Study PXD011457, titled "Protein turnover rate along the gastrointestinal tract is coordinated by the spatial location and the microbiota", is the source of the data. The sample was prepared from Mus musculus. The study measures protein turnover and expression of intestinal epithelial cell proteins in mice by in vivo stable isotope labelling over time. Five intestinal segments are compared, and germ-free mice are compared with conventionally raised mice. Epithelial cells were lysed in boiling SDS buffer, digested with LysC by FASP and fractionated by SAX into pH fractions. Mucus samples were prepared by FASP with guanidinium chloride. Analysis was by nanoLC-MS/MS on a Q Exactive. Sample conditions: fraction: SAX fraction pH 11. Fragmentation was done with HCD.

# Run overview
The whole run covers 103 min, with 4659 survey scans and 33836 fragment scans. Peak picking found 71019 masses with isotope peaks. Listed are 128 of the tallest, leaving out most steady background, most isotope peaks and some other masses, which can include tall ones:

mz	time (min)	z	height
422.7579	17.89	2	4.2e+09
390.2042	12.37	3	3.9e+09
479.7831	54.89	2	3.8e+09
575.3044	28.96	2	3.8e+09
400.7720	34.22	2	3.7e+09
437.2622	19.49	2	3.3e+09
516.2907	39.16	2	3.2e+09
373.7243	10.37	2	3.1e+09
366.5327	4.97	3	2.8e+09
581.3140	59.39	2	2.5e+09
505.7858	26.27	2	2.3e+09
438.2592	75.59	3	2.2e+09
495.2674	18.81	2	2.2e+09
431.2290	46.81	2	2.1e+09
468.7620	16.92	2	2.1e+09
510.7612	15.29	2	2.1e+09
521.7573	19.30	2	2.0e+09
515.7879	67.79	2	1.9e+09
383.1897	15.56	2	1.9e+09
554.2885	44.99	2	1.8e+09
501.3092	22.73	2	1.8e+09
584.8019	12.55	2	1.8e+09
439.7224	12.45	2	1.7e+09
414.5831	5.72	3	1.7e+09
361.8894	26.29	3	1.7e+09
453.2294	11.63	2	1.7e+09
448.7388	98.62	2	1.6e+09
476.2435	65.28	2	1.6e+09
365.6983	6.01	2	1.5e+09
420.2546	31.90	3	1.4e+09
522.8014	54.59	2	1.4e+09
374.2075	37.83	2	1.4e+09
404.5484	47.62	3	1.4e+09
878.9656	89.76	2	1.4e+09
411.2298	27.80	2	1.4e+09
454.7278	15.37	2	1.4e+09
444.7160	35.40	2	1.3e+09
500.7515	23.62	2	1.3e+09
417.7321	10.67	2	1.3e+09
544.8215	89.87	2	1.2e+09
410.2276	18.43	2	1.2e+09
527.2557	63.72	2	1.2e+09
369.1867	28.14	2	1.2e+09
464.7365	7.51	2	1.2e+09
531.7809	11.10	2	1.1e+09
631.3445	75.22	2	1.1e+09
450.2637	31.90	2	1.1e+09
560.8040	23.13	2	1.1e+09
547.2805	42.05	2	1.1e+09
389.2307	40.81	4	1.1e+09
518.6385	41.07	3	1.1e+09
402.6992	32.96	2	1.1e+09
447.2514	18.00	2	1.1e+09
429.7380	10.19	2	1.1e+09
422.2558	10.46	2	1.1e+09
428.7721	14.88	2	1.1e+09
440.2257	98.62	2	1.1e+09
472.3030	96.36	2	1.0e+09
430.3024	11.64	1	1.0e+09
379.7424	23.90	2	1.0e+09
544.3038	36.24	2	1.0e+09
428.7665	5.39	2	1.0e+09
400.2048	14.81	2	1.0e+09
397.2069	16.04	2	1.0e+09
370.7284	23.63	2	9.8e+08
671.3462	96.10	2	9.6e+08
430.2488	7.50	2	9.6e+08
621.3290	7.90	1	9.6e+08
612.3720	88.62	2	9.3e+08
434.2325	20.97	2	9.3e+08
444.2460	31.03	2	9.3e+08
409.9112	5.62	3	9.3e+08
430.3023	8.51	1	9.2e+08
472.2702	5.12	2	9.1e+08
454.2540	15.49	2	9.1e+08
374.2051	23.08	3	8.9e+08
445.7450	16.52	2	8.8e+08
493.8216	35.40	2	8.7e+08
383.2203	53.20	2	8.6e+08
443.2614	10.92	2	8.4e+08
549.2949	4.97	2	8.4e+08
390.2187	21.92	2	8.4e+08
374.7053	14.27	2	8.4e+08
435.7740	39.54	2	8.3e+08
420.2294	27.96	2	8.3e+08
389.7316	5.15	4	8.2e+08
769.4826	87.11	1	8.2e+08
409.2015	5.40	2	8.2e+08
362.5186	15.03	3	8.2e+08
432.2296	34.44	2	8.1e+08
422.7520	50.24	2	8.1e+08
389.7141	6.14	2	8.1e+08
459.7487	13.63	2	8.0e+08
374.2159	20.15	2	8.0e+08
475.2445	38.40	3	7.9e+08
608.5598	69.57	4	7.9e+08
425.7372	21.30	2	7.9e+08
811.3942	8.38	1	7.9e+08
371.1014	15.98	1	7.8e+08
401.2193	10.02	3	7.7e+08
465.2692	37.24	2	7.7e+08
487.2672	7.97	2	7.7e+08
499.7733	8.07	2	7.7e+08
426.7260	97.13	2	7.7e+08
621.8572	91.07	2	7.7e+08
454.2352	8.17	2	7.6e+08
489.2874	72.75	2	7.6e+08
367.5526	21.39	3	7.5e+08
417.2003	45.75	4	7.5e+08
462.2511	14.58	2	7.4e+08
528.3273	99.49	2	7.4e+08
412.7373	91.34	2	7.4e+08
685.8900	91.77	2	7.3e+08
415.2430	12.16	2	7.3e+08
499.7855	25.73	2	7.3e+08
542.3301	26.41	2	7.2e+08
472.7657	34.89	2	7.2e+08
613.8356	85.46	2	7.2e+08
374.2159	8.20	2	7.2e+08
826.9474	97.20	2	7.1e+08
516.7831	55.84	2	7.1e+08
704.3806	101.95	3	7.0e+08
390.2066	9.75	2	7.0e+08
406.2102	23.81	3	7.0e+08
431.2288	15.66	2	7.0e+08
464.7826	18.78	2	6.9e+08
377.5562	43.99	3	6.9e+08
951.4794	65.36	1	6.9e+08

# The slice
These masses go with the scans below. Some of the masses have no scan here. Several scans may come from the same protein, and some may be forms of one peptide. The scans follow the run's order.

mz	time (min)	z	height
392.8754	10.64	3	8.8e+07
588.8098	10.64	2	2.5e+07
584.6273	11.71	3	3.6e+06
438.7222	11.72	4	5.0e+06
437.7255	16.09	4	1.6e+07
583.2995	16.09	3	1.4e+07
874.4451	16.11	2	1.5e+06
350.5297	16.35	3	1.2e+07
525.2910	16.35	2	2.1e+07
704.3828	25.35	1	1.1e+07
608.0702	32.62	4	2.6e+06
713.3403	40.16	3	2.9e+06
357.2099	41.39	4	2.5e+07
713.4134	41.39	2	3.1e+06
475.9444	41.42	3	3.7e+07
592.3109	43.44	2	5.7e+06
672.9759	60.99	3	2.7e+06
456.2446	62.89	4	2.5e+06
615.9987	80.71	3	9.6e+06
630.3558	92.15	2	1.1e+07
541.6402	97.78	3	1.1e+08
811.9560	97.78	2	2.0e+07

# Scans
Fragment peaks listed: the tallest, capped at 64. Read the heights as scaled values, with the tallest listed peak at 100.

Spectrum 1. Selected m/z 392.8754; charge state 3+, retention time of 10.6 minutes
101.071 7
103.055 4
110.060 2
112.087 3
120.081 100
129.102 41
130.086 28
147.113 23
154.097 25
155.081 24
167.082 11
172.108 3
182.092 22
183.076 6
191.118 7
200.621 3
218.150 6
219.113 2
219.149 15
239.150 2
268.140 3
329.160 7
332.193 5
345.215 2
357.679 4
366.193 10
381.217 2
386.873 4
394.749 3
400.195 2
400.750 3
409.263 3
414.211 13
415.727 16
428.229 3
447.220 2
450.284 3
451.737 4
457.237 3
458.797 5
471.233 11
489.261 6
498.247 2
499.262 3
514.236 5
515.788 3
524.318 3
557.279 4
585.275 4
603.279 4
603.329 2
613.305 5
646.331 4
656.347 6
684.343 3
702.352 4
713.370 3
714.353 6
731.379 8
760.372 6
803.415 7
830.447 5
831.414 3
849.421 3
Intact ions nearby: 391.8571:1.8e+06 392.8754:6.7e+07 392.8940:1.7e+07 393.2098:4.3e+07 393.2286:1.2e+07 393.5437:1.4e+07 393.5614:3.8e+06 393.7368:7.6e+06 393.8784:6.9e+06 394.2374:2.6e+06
Fragment annotation:
y1 +K: 147.11
y2 +A: 218.15
y3 +N: 332.19
y4 +D: 447.22
y6 +QR: 731.38
y6^2: 366.19
y7 +V: 830.45
y7^2: 415.73
y8^2 +F: 489.26
y1-H2O: 129.10
y1-NH3: 130.09
y6-NH3: 714.35
y6-NH3^2: 357.68
b2-H2O: 182.09
b2-NH3: 183.08
b3-H2O: 329.16
b4-H2O: 428.23
b6-NH3: 713.37
b7-H2O^2: 414.21
b8-H2O^2: 471.23
a1: 101.07
a2: 172.11
parent-H2O^3: 386.87
internal AF-CO: 191.12
internal AF: 219.11
internal QRD: 400.20
internal VQRD: 499.26
internal QRDN: 514.24
imm. R-NH3: 112.09
imm. F: 120.08
Candidate: QAFVQRDNAK
Estimated confidence: confident
Protein: Electrogenic aspartate/glutamate antiporter SLC25A13, mitochondrial (Slc25a13, Q9QXX4)

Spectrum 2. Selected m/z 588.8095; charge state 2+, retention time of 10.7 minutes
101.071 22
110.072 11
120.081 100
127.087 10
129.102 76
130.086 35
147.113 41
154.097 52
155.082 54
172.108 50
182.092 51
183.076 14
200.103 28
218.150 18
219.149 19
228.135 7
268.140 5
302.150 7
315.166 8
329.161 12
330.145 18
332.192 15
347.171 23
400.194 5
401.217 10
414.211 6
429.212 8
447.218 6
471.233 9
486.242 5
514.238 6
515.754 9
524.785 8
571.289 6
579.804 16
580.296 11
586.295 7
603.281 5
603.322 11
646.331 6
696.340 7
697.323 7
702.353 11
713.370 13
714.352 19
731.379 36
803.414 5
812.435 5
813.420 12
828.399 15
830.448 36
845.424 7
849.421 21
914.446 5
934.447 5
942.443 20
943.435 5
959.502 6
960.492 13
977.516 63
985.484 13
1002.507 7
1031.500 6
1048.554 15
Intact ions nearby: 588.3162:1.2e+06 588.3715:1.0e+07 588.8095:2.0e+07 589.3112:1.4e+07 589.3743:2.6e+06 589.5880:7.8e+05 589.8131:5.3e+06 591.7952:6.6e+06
Same neutral mass as scan 1, in a different charge state and at about the same time. Shared peaks include that scan's y1, y2, y3, y4, y6 and y7.
Fragment annotation:
y1 +K: 147.11
y2 +A: 218.15
y3 +N: 332.19
y4 +D: 447.22
y5 +R: 603.32
y6 +Q: 731.38
y7 +V: 830.45
y8 +F: 977.52
y9 +A: 1048.55
y9^2: 524.79
b2 +QA: 200.10
b3 +F: 347.17
b7: 845.42
b9^2 +NA: 515.75
y1-H2O: 129.10
y1-NH3: 130.09
y3-NH3: 315.17
y5-NH3: 586.30
y6-NH3: 714.35
y7-H2O: 812.44
y7-NH3: 813.42
y8-H2O: 959.50
y8-NH3: 960.49
b2-H2O: 182.09
b2-NH3: 183.08
b3-H2O: 329.16
b3-NH3: 330.15
b4-NH3: 429.21
b6-NH3: 713.37
b7-NH3: 828.40
b7-H2O^2: 414.21
b8-NH3: 942.44
b8-H2O^2: 471.23
a1: 101.07
a2: 172.11
parent-H2O^2: 579.80
parent-NH3^2: 580.30
internal VQ: 228.14
internal QRD: 400.19
internal QRDN: 514.24
imm. F: 120.08
Candidate: QAFVQRDNAK
Estimated confidence: confident
Protein: Electrogenic aspartate/glutamate antiporter SLC25A13, mitochondrial (Slc25a13, Q9QXX4)

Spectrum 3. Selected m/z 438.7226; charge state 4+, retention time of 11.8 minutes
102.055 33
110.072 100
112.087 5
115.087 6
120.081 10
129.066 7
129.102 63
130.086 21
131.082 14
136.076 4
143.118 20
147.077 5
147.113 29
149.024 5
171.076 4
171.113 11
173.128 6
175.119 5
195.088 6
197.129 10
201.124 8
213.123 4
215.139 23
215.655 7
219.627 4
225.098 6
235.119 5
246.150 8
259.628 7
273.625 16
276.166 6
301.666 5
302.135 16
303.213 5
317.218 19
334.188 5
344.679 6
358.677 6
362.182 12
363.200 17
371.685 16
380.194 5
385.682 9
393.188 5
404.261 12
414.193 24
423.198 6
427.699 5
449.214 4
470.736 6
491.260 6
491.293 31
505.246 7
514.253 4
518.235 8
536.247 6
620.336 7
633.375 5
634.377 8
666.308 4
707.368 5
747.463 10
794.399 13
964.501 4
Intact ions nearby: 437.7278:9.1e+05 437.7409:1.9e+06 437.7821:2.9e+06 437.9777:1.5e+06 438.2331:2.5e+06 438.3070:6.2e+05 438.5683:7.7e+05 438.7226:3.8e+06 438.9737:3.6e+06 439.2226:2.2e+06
Fragment annotation:
y1 +K: 147.11
y2 +R: 303.21
y3 +T: 404.26
y4 +S: 491.29
y4^2: 246.15
y5 +E: 620.34
y6 +S: 707.37
y7 +S: 794.40
y9 +GL: 964.50
b3 +ELH: 380.19
b8^2: 423.20
y1-H2O: 129.10
y1-NH3: 130.09
y5-H2O^2: 301.67
b3-H2O: 362.18
b4-H2O: 449.21
b5-H2O: 536.25
b7-H2O^2: 385.68
b8-H2O^2: 414.19
b9-H2O^2: 470.74
b10-H2O^2: 514.25
a1: 102.06
a2: 215.14
internal GL-CO: 143.12
internal GL: 171.11
internal LS-CO: 173.13
internal HG: 195.09
internal LS: 201.12
internal HS: 225.10
internal PH: 235.12
imm. H: 110.07
imm. R-NH3: 112.09
Candidate: ELHSSPHGLSSESTRK
Estimated confidence: confident
Protein: Potassium channel tetramerisation domain containing 17 (Kctd17, E0CYQ0)

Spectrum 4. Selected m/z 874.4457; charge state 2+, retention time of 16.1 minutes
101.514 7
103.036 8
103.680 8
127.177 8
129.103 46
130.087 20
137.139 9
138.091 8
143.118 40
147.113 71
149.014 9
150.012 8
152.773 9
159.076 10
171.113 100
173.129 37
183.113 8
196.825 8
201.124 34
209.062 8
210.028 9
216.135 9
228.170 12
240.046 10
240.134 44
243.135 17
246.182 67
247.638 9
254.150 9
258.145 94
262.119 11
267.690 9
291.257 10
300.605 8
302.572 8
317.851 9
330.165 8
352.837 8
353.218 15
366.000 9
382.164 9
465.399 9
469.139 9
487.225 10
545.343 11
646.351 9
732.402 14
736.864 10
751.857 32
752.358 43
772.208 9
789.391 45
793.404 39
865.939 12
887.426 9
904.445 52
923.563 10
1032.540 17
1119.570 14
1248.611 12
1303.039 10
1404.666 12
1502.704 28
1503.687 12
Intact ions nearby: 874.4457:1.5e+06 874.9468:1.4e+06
Fragment annotation:
y1 +K: 147.11
y2 +V: 246.18
y6: 732.40
y8 +GD: 904.45
y9 +K: 1032.54
y10 +S: 1119.57
y11 +E: 1248.61
y14^2 +SLE: 789.39
b2 +VA: 171.11
b3 +S: 258.15
b14: 1502.70
b14^2: 751.86
y1-H2O: 129.10
y1-NH3: 130.09
y2-H2O: 228.17
y8-NH3: 887.43
y13-H2O^2: 736.86
b3-H2O: 240.13
b4-H2O: 353.22
a2: 143.12
parent-NH3^2: 865.94
internal AS: 159.08
internal SL-CO: 173.13
internal SL-H2O: 183.11
internal SL: 201.12
internal SK: 216.14
internal LE: 243.14
internal SLE: 330.17
internal DRSQ: 487.23
b14^2 13C: 752.36
Candidate: VASLEESKGDRSQDVK
Estimated confidence: confident
Protein: Cytoskeleton-associated protein 4 (Ckap4, Q8BMK4)

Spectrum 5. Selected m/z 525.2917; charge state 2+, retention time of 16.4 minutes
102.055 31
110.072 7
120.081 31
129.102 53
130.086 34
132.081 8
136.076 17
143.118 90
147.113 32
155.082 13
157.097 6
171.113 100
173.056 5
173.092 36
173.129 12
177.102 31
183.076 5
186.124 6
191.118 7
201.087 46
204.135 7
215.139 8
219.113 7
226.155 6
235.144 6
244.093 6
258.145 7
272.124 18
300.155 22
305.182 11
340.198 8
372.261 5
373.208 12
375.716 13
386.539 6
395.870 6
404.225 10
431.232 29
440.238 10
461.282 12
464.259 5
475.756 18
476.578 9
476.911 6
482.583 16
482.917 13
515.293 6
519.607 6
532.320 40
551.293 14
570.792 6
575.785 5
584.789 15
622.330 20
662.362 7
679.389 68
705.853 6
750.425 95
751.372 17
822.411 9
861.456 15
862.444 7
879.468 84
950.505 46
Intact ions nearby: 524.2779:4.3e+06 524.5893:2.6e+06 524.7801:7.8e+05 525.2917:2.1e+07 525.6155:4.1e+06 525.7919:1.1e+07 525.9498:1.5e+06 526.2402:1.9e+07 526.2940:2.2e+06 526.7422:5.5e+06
Fragment annotation:
y1 +K: 147.11
y2 +G: 204.14
y3 +T: 305.18
y4 +R: 461.28
y5 +A: 532.32
y6 +F: 679.39
y6^2: 340.20
y7 +A: 750.43
y7^2: 375.72
y8 +E: 879.47
y8^2: 440.24
y9 +A: 950.51
y9^2: 475.76
b2 +VA: 171.11
b3 +E: 300.16
y1-H2O: 129.10
y1-NH3: 130.09
y2-H2O: 186.12
y5-NH3: 515.29
y6-NH3: 662.36
y8-H2O: 861.46
y8-NH3: 862.44
y8-H2O^2: 431.23
a2: 143.12
internal AE-CO: 173.09
internal AE-H2O: 183.08
internal AF-CO: 191.12
internal AE: 201.09
internal AF: 219.11
internal AEA: 272.12
imm. E: 102.06
imm. F: 120.08
Candidate: VAEAFARTGK
Estimated confidence: confident
Protein: Glycerol-3-phosphate dehydrogenase [NAD(+)], cytoplasmic (Gpd1, P13707) (or a close relative)

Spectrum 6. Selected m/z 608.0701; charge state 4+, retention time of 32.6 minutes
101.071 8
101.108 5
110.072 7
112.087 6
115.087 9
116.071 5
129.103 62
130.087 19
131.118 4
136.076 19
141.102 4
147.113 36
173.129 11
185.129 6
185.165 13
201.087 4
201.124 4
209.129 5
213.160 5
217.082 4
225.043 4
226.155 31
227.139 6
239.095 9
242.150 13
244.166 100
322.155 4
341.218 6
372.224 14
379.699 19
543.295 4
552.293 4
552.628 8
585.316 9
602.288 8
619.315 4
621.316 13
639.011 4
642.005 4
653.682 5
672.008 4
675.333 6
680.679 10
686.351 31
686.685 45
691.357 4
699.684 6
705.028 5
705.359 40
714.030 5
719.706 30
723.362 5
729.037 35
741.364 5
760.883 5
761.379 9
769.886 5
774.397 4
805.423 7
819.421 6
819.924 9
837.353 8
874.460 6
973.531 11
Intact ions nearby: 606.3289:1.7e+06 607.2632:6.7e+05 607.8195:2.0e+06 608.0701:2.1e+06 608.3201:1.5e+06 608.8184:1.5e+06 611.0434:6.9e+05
Fragment annotation:
y1 +K: 147.11
y2 +P: 244.17
y4 +GA: 372.22
y7 +STD: 675.33
y8 +V: 774.40
b5: 602.29
b6^2 +R: 379.70
b11^2: 621.32
b15^3: 552.29
b16^3 +V: 585.32
b19^3 +STD: 686.35
b20^3 +G: 705.36
b21^3 +A: 729.04
y1-H2O: 129.10
y1-NH3: 130.09
y2-H2O: 226.16
y2-NH3: 227.14
b6-NH3: 741.36
b14-NH3^2: 769.89
b15-NH3^2: 819.42
internal VT-CO: 173.13
internal VT: 201.12
internal TD: 217.08
imm. Q: 101.07
imm. K: 101.11
imm. R-NH3: 112.09
b15^3 13C: 552.63
b19^3 13C: 686.69
b15-NH3^2 13C: 819.92
Candidate: RSQTERPVTADRASVVSTDGAPK picked at isotope +1
Estimated confidence: probable
Protein: Signal-induced proliferation-associated 1-like protein 1 (Sipa1l1, Q8C0T5)

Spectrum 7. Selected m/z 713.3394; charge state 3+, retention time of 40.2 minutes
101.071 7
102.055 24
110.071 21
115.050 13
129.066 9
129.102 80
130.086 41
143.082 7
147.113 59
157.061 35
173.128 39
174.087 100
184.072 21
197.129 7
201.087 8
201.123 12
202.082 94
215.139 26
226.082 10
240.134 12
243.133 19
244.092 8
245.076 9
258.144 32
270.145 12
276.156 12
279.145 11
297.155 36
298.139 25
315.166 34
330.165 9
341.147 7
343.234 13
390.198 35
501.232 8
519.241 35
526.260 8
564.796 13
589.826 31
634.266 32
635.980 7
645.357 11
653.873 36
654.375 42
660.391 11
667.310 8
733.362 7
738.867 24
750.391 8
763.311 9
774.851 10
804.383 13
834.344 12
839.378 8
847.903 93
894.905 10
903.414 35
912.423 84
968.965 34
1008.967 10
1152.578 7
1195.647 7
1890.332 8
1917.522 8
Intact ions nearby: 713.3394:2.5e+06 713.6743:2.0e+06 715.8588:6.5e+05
Fragment annotation:
y1 +K: 147.11
y2 +E: 276.16
y3 +N: 390.20
y4 +E: 519.24
y5 +D: 634.27
y6 +E: 763.31
y7 +A: 834.34
y13^2: 738.87
y14^2 +M: 804.38
y15^2 +S: 847.90
y16^2 +E: 912.42
y17^2 +L: 968.97
b2 +NS: 202.08
b3 +L: 315.17
y1-H2O: 129.10
y1-NH3: 130.09
y2-H2O: 258.14
y4-H2O: 501.23
y16-H2O^2: 903.41
b2-H2O: 184.07
b3-H2O: 297.16
b3-NH3: 298.14
a2: 174.09
internal SL-CO: 173.13
internal AE: 201.09
internal SL: 201.12
internal LE-CO: 215.14
internal EN-H2O: 226.08
internal LE: 243.13
internal EN: 244.09
internal ED: 245.08
internal SLE: 330.17
imm. E: 102.06
Candidate: NSLESMGVRTTKAEDENEK
Estimated confidence: confident
Protein: Proteasome adapter and scaffold protein ECM29 (Ecpas, Q6PDI5)

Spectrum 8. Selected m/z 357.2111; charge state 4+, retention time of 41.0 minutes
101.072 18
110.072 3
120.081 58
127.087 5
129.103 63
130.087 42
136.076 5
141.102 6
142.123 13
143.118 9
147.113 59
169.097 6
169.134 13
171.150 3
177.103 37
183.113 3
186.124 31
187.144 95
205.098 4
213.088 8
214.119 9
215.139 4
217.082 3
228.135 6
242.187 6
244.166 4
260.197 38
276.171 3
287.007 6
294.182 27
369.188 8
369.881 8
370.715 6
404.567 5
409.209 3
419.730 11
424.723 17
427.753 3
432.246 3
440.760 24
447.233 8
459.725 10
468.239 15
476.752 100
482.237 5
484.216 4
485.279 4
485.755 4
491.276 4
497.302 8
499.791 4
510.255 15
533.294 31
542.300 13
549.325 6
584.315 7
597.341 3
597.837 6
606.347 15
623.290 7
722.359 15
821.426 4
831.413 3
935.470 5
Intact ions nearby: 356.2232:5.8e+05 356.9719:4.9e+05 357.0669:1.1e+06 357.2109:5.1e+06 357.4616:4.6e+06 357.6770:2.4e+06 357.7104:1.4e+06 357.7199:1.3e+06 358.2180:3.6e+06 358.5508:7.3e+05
Fragment annotation:
y1 +K: 147.11
y2 +I: 260.20
y8^2: 499.79
y9^2 +V: 549.33
y10^2 +N: 606.35
y10^3: 404.57
b2 +TI: 215.14
y1-H2O: 129.10
y1-NH3: 130.09
y2-H2O: 242.19
y8-NH3^2: 491.28
y10-H2O^2: 597.34
y10-NH3^2: 597.84
a2: 187.14
internal DRP: 369.19
internal DRPD: 484.22
Candidate: TINVVRDRPDIK
Estimated confidence: probable
Protein: Enoyl-[acyl-carrier-protein] reductase, mitochondrial (Mecr, Q9DCS3)

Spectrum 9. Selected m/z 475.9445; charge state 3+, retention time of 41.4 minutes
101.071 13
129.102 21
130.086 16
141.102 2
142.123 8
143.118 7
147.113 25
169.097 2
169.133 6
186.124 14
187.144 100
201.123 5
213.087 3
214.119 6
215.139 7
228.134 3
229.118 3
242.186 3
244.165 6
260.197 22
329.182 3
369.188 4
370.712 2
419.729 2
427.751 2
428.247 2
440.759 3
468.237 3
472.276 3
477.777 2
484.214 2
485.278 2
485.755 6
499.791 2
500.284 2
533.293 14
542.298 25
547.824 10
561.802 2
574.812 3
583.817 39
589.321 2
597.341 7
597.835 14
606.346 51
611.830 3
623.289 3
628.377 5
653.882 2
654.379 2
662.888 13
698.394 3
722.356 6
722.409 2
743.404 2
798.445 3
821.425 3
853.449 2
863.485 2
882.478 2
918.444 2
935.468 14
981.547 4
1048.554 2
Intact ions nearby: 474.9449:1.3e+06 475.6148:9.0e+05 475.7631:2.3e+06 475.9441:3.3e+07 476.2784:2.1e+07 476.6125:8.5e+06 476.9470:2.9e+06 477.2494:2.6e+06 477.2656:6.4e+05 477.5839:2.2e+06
Same neutral mass as scan 8, at another charge and at about the same time. The peaks in common include scan 8's b2, y1, y2, y8^2 and y10^2.
Fragment annotation:
y1 +K: 147.11
y2 +I: 260.20
y4 +PD: 472.28
y5 +R: 628.38
y6 +D: 743.40
y8^2 +VR: 499.79
y10^2 +NV: 606.35
y11^2 +I: 662.89
b2 +TI: 215.14
b3 +N: 329.18
b4 +V: 428.25
b7 +VRD: 798.45
b8^2 +R: 477.78
b10^2 +PD: 583.82
y1-H2O: 129.10
y1-NH3: 130.09
y2-H2O: 242.19
y7-NH3: 882.48
y8-NH3: 981.55
y10-H2O^2: 597.34
y10-NH3^2: 597.84
y11-H2O^2: 653.88
y11-NH3^2: 654.38
b10-H2O^2: 574.81
a2: 187.14
internal NV-CO: 186.12
internal DI-CO: 201.12
internal PD: 213.09
internal NV: 214.12
internal IN: 228.13
internal DI: 229.12
internal DRP: 369.19
internal DRPD: 484.21
Candidate: TINVVRDRPDIK
Estimated confidence: confident
Protein: Enoyl-[acyl-carrier-protein] reductase, mitochondrial (Mecr, Q9DCS3)

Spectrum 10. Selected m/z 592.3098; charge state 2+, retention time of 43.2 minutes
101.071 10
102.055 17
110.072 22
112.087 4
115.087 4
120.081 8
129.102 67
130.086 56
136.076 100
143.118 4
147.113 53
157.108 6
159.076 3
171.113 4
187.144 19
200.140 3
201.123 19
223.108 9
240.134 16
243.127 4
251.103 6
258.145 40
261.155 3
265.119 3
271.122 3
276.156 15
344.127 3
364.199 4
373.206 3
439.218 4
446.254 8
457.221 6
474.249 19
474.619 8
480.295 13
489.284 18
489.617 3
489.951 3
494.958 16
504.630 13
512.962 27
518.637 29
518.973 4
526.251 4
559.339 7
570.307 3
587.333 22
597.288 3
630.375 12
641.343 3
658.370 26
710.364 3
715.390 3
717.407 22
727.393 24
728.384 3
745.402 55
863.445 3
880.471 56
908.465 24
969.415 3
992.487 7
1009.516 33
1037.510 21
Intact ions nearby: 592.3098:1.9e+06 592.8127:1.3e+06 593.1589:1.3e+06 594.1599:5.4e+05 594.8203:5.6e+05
Fragment annotation:
y1 +K: 147.11
y2 +E: 276.16
y3 +Y: 439.22
y4 +S: 526.25
y5 +A: 597.29
b4: 474.25
b5 +L: 587.33
b6 +A: 658.37
b7 +S: 745.40
b7^2: 373.21
b8 +Y: 908.47
b9 +E: 1037.51
y1-H2O: 129.10
y1-NH3: 130.09
y2-H2O: 258.15
b2-NH3: 271.12
b4-NH3: 457.22
b5-NH3: 570.31
b6-NH3: 641.34
b7-H2O: 727.39
b7-H2O^2: 364.20
a4: 446.25
a5: 559.34
a6: 630.38
a7: 717.41
a8: 880.47
a9: 1009.52
internal AS: 159.08
internal SY-CO: 223.11
internal SY: 251.10
imm. E: 102.06
imm. R-NH3: 112.09
imm. Y: 136.08
Candidate: RMSVLASYEK
Estimated confidence: confident
Protein: Endoplasmic reticulum transmembrane helix translocase (Atp13a1, Q9EPE9)

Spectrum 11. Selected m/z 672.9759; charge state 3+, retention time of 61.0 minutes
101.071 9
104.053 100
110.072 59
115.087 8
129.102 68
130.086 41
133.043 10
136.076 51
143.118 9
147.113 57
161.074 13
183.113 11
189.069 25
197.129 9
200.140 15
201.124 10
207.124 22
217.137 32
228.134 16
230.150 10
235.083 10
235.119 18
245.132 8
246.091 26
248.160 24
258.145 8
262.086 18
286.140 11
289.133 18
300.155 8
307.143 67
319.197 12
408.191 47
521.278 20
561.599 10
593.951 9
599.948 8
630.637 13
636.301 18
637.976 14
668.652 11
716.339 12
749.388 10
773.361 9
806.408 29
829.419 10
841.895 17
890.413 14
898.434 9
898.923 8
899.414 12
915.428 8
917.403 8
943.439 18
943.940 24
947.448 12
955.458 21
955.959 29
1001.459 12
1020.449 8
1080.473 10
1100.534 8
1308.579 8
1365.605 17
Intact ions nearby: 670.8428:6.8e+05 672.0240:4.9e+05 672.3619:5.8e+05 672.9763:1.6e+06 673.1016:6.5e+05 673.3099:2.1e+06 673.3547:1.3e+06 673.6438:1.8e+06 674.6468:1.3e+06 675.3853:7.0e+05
Fragment annotation:
y1 +K: 147.11
y2 +C(+57.02): 307.14
y3 +T: 408.19
y4 +I: 521.28
y5 +D: 636.30
y6 +L: 749.39
y7 +G: 806.41
y18^2: 943.44
b2 +MG: 189.07
b3 +G: 246.09
y1-H2O: 129.10
y1-NH3: 130.09
y2-H2O: 289.13
y15-H2O^2: 841.90
a2: 161.07
internal TC(+57.02): 262.09
internal GLD: 286.14
imm. M: 104.05
imm. C(cam): 133.04
imm. Y: 136.08
y18^2 13C: 943.94
Candidate: MGGATSRGENSYGLDITC(+57.02)K
Estimated confidence: confident
Protein: Myotubularin (Mtm1, Q9Z2C5)

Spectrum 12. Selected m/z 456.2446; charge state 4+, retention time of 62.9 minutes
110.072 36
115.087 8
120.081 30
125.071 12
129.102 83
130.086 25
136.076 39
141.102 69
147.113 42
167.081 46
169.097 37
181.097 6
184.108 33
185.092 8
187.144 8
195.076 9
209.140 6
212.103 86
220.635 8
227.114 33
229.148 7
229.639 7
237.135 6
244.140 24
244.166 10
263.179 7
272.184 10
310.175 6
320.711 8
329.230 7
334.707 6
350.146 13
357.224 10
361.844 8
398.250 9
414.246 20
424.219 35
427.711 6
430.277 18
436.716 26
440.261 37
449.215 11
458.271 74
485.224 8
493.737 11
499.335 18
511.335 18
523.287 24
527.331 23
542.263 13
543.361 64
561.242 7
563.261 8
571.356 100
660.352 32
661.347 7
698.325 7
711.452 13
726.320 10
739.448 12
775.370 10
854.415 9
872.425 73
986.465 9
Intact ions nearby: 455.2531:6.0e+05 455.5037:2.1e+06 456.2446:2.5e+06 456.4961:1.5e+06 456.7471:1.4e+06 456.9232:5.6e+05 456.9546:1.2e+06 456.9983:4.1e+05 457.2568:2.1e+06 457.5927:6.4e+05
Fragment annotation:
y1 +K: 147.11
y2 +Y: 310.18
y4 +GG: 424.22
y5 +V: 523.29
y6 +H: 660.35
y7 +D: 775.37
y8 +P: 872.43
y8^2: 436.72
y9 +N: 986.47
y9^2: 493.74
y10^2 +P: 542.26
y10^3: 361.84
b2 +SR: 244.14
b3 +I: 357.22
b4 +T: 458.27
b4^2: 229.64
b5 +L: 571.36
b6^2 +P: 334.71
b7 +A: 739.45
y1-H2O: 129.10
y1-NH3: 130.09
y8-H2O: 854.42
y8-H2O^2: 427.71
y9-NH3^2: 485.22
b2-NH3: 227.11
b4-H2O: 440.26
b4-H2O^2: 220.64
a3: 329.23
a4: 430.28
a5: 543.36
a7: 711.45
internal PA-CO: 141.10
internal PA: 169.10
internal PN-CO: 184.11
internal HV-CO: 209.14
internal PN: 212.10
internal HV: 237.14
internal PDH: 350.15
internal PDHV: 449.22
internal PNPDH: 561.24
internal PDHVGG: 563.26
imm. H: 110.07
imm. Y: 136.08
Candidate: SRITLPAPNPDHVGGYK
Estimated confidence: confident
Protein: Electrogenic aspartate/glutamate antiporter SLC25A13, mitochondrial (Slc25a13, Q9QXX4)

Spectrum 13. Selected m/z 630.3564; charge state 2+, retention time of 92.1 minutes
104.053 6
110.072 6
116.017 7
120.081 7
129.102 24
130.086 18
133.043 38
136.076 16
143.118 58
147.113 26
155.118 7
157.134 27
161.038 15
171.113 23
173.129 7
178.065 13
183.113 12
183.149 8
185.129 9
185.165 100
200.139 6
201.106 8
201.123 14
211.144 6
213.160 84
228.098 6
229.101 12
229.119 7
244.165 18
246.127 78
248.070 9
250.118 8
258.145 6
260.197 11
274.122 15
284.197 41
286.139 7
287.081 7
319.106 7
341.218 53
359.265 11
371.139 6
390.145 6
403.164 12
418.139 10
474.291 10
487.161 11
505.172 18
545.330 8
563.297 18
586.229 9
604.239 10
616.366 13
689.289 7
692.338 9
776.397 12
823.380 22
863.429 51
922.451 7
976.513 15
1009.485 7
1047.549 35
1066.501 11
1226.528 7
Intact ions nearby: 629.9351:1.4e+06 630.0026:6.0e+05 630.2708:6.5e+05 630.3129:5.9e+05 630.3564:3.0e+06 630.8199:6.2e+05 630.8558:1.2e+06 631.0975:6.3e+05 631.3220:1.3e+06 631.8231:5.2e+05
Fragment annotation:
y1 +K: 147.11
y2 +L: 260.20
y3 +V: 359.27
y4 +D: 474.29
y5 +A: 545.33
y6 +A: 616.37
y7 +C(+57.02): 776.40
y8 +S: 863.43
y9 +I: 976.51
y10 +A: 1047.55
b2 +IV: 213.16
b3 +A: 284.20
y1-H2O: 129.10
y1-NH3: 130.09
a2: 185.17
internal ADV: 286.14
internal SC(+57.02)A: 319.11
internal SC(+57.02)AA: 390.15
internal C(+57.02)AAD: 418.14
imm. C(cam): 133.04
Candidate: IVAISC(+57.02)AADVLK
Estimated confidence: confident
Protein: Proteasome adapter and scaffold protein ECM29 (Ecpas, Q6PDI5)

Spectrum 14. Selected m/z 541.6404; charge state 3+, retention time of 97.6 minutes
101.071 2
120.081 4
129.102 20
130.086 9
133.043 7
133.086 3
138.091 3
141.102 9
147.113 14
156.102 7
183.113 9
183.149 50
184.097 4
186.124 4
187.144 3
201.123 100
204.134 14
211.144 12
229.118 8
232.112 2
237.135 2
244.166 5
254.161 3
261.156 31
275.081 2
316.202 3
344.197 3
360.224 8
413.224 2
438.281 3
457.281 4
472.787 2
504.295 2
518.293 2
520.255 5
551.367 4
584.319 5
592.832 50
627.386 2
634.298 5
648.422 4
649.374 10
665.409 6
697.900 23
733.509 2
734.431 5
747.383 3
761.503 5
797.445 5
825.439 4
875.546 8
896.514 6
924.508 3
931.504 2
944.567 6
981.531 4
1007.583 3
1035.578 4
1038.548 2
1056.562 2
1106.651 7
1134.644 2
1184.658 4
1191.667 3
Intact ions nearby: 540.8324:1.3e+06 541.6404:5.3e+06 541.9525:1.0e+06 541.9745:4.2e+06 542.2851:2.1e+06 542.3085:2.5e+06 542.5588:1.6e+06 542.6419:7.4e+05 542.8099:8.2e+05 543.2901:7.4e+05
Fragment annotation:
y1 +K: 147.11
y2 +G: 204.13
y3 +G: 261.16
y4 +V: 360.22
y5 +C(+57.02): 520.26
y6 +N: 634.30
y7 +L: 747.38
y9 +LA: 931.50
y11 +PR: 1184.66
y11^2: 592.83
y12^2 +L: 649.37
y13^2 +P: 697.90
b2 +DL: 229.12
y1-H2O: 129.10
y1-NH3: 130.09
y2-H2O: 186.12
y11-NH3^2: 584.32
b5-H2O: 518.29
a2: 201.12
internal LP-CO: 183.15
internal LP: 211.14
internal PR: 254.16
internal NC(+57.02): 275.08
internal PRLA: 438.28
internal PRLAL: 551.37
internal PLPRLA: 648.42
internal PRLALN: 665.41
imm. C(cam): 133.04
Candidate: DLPLPRLALNC(+57.02)VGGK
Estimated confidence: confident
Protein: Enoyl-[acyl-carrier-protein] reductase, mitochondrial (Mecr, Q9DCS3)

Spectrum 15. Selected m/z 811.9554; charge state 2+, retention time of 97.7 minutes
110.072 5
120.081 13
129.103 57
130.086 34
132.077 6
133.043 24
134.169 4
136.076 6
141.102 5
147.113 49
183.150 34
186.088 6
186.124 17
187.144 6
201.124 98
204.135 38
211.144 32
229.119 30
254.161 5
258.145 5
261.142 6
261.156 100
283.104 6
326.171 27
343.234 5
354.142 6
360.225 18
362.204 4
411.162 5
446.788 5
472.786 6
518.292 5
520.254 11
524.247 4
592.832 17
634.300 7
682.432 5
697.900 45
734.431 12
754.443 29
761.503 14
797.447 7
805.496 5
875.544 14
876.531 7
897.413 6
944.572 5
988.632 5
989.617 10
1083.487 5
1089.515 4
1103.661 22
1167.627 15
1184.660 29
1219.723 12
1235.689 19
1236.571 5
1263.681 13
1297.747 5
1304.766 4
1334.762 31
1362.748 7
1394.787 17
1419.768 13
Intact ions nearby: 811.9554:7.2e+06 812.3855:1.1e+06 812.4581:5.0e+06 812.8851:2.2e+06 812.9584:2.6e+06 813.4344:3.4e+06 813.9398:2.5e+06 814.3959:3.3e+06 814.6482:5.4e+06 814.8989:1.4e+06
The same neutral mass as scan 14, at another charge and at about the same time. Recurring here: that scan's y2, y3, y4, y5, y6, y11, y11^2 and y13^2.
Fragment annotation:
y1 +K: 147.11
y2 +G: 204.14
y3 +G: 261.16
y4 +V: 360.23
y5 +C(+57.02): 520.25
y6 +N: 634.30
y11: 1184.66
y11^2: 592.83
y12 +L: 1297.75
y13 +P: 1394.79
y13^2: 697.90
y14^2 +L: 754.44
b2 +DL: 229.12
b3 +P: 326.17
b7: 805.50
b8 +A: 876.53
b9 +L: 989.62
b10 +N: 1103.66
b11 +C(+57.02): 1263.68
b12 +V: 1362.75
b13 +G: 1419.77
y1-H2O: 129.10
y1-NH3: 130.09
y2-H2O: 186.12
y11-NH3: 1167.63
b5-H2O: 518.29
a2: 201.12
a11: 1235.69
a12: 1334.76
internal LP-CO: 183.15
internal LP: 211.14
internal PR: 254.16
imm. C(cam): 133.04
Candidate: DLPLPRLALNC(+57.02)VGGK
Estimated confidence: confident
Protein: Enoyl-[acyl-carrier-protein] reductase, mitochondrial (Mecr, Q9DCS3)

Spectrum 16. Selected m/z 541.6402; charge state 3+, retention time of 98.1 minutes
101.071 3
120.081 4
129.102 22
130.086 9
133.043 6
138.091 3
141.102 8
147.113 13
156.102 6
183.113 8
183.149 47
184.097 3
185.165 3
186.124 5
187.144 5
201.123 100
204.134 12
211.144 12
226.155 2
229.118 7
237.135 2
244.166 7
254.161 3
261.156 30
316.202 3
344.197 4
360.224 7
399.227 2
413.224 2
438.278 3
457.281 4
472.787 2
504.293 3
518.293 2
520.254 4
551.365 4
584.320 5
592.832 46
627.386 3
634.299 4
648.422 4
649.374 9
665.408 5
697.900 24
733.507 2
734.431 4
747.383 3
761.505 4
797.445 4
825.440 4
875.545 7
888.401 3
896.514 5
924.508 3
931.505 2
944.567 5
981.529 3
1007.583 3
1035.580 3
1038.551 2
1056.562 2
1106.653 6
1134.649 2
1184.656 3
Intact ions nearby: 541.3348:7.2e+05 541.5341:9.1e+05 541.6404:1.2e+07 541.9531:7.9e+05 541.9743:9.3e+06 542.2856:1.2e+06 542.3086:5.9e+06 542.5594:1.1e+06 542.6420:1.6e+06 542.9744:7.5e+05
The same precursor as scan 14. The peaks in common include that scan's y5, y6, y7, y9, y11, y11^2, y12^2 and y13^2.
Fragment annotation:
y1 +K: 147.11
y2 +G: 204.13
y3 +G: 261.16
y4 +V: 360.22
y5 +C(+57.02): 520.25
y6 +N: 634.30
y7 +L: 747.38
y9 +LA: 931.51
y11 +PR: 1184.66
y11^2: 592.83
y12^2 +L: 649.37
y13^2 +P: 697.90
b2 +DL: 229.12
y1-H2O: 129.10
y1-NH3: 130.09
y2-H2O: 186.12
y11-NH3^2: 584.32
b5-H2O: 518.29
a2: 201.12
internal LP-CO: 183.15
internal LP: 211.14
internal PR: 254.16
internal PRLAL: 551.37
internal PLPRLA: 648.42
internal PRLALN: 665.41
imm. C(cam): 133.04
Candidate: DLPLPRLALNC(+57.02)VGGK
Estimated confidence: confident
Protein: Enoyl-[acyl-carrier-protein] reductase, mitochondrial (Mecr, Q9DCS3)

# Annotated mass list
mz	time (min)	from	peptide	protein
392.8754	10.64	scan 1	QAFVQRDNAK	Slc25a13
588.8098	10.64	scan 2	QAFVQRDNAK	Slc25a13
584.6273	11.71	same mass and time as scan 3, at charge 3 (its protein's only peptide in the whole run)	ELHSSPHGLSSESTRK	Kctd17 (rests on one peptide)
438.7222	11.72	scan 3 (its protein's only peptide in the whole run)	ELHSSPHGLSSESTRK	Kctd17 (rests on one peptide)
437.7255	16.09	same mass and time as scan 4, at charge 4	VASLEESKGDRSQDVK	Ckap4
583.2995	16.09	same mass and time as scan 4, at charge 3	VASLEESKGDRSQDVK	Ckap4
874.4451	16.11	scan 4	VASLEESKGDRSQDVK	Ckap4
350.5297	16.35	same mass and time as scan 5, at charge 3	VAEAFARTGK	Gpd1 (or a close relative)
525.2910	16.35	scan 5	VAEAFARTGK	Gpd1 (or a close relative)
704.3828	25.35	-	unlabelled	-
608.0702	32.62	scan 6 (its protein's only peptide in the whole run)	RSQTERPVTADRASVVSTDGAPK picked at isotope +1	Sipa1l1 (rests on one peptide)
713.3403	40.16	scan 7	NSLESMGVRTTKAEDENEK	Ecpas
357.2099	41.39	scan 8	TINVVRDRPDIK	Mecr
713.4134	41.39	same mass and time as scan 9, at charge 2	TINVVRDRPDIK	Mecr
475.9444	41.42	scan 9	TINVVRDRPDIK	Mecr
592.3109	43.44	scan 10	RMSVLASYEK	Atp13a1
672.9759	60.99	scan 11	MGGATSRGENSYGLDITC(+57.02)K	Mtm1
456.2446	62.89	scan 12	SRITLPAPNPDHVGGYK	Slc25a13
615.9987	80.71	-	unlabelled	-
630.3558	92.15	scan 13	IVAISC(+57.02)AADVLK	Ecpas
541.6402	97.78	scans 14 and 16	DLPLPRLALNC(+57.02)VGGK	Mecr
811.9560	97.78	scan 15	DLPLPRLALNC(+57.02)VGGK	Mecr

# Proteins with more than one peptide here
- Scans 1, 2 and 12: 2 peptides of Electrogenic aspartate/glutamate antiporter SLC25A13, mitochondrial (Slc25a13, Q9QXX4). These scans cover residues 165-174 and 626-642 of its 676 residues.
- Scans 7 and 13: 2 peptides of Proteasome adapter and scaffold protein ECM29 (Ecpas, Q6PDI5). These scans cover residues 1628-1639 and 1660-1678 of its 1840 residues.
- Scans 8, 9, 14, 15 and 16: 2 peptides of Enoyl-[acyl-carrier-protein] reductase, mitochondrial (Mecr, Q9DCS3). These scans cover residues 211-222 and 253-267 of its 373 residues.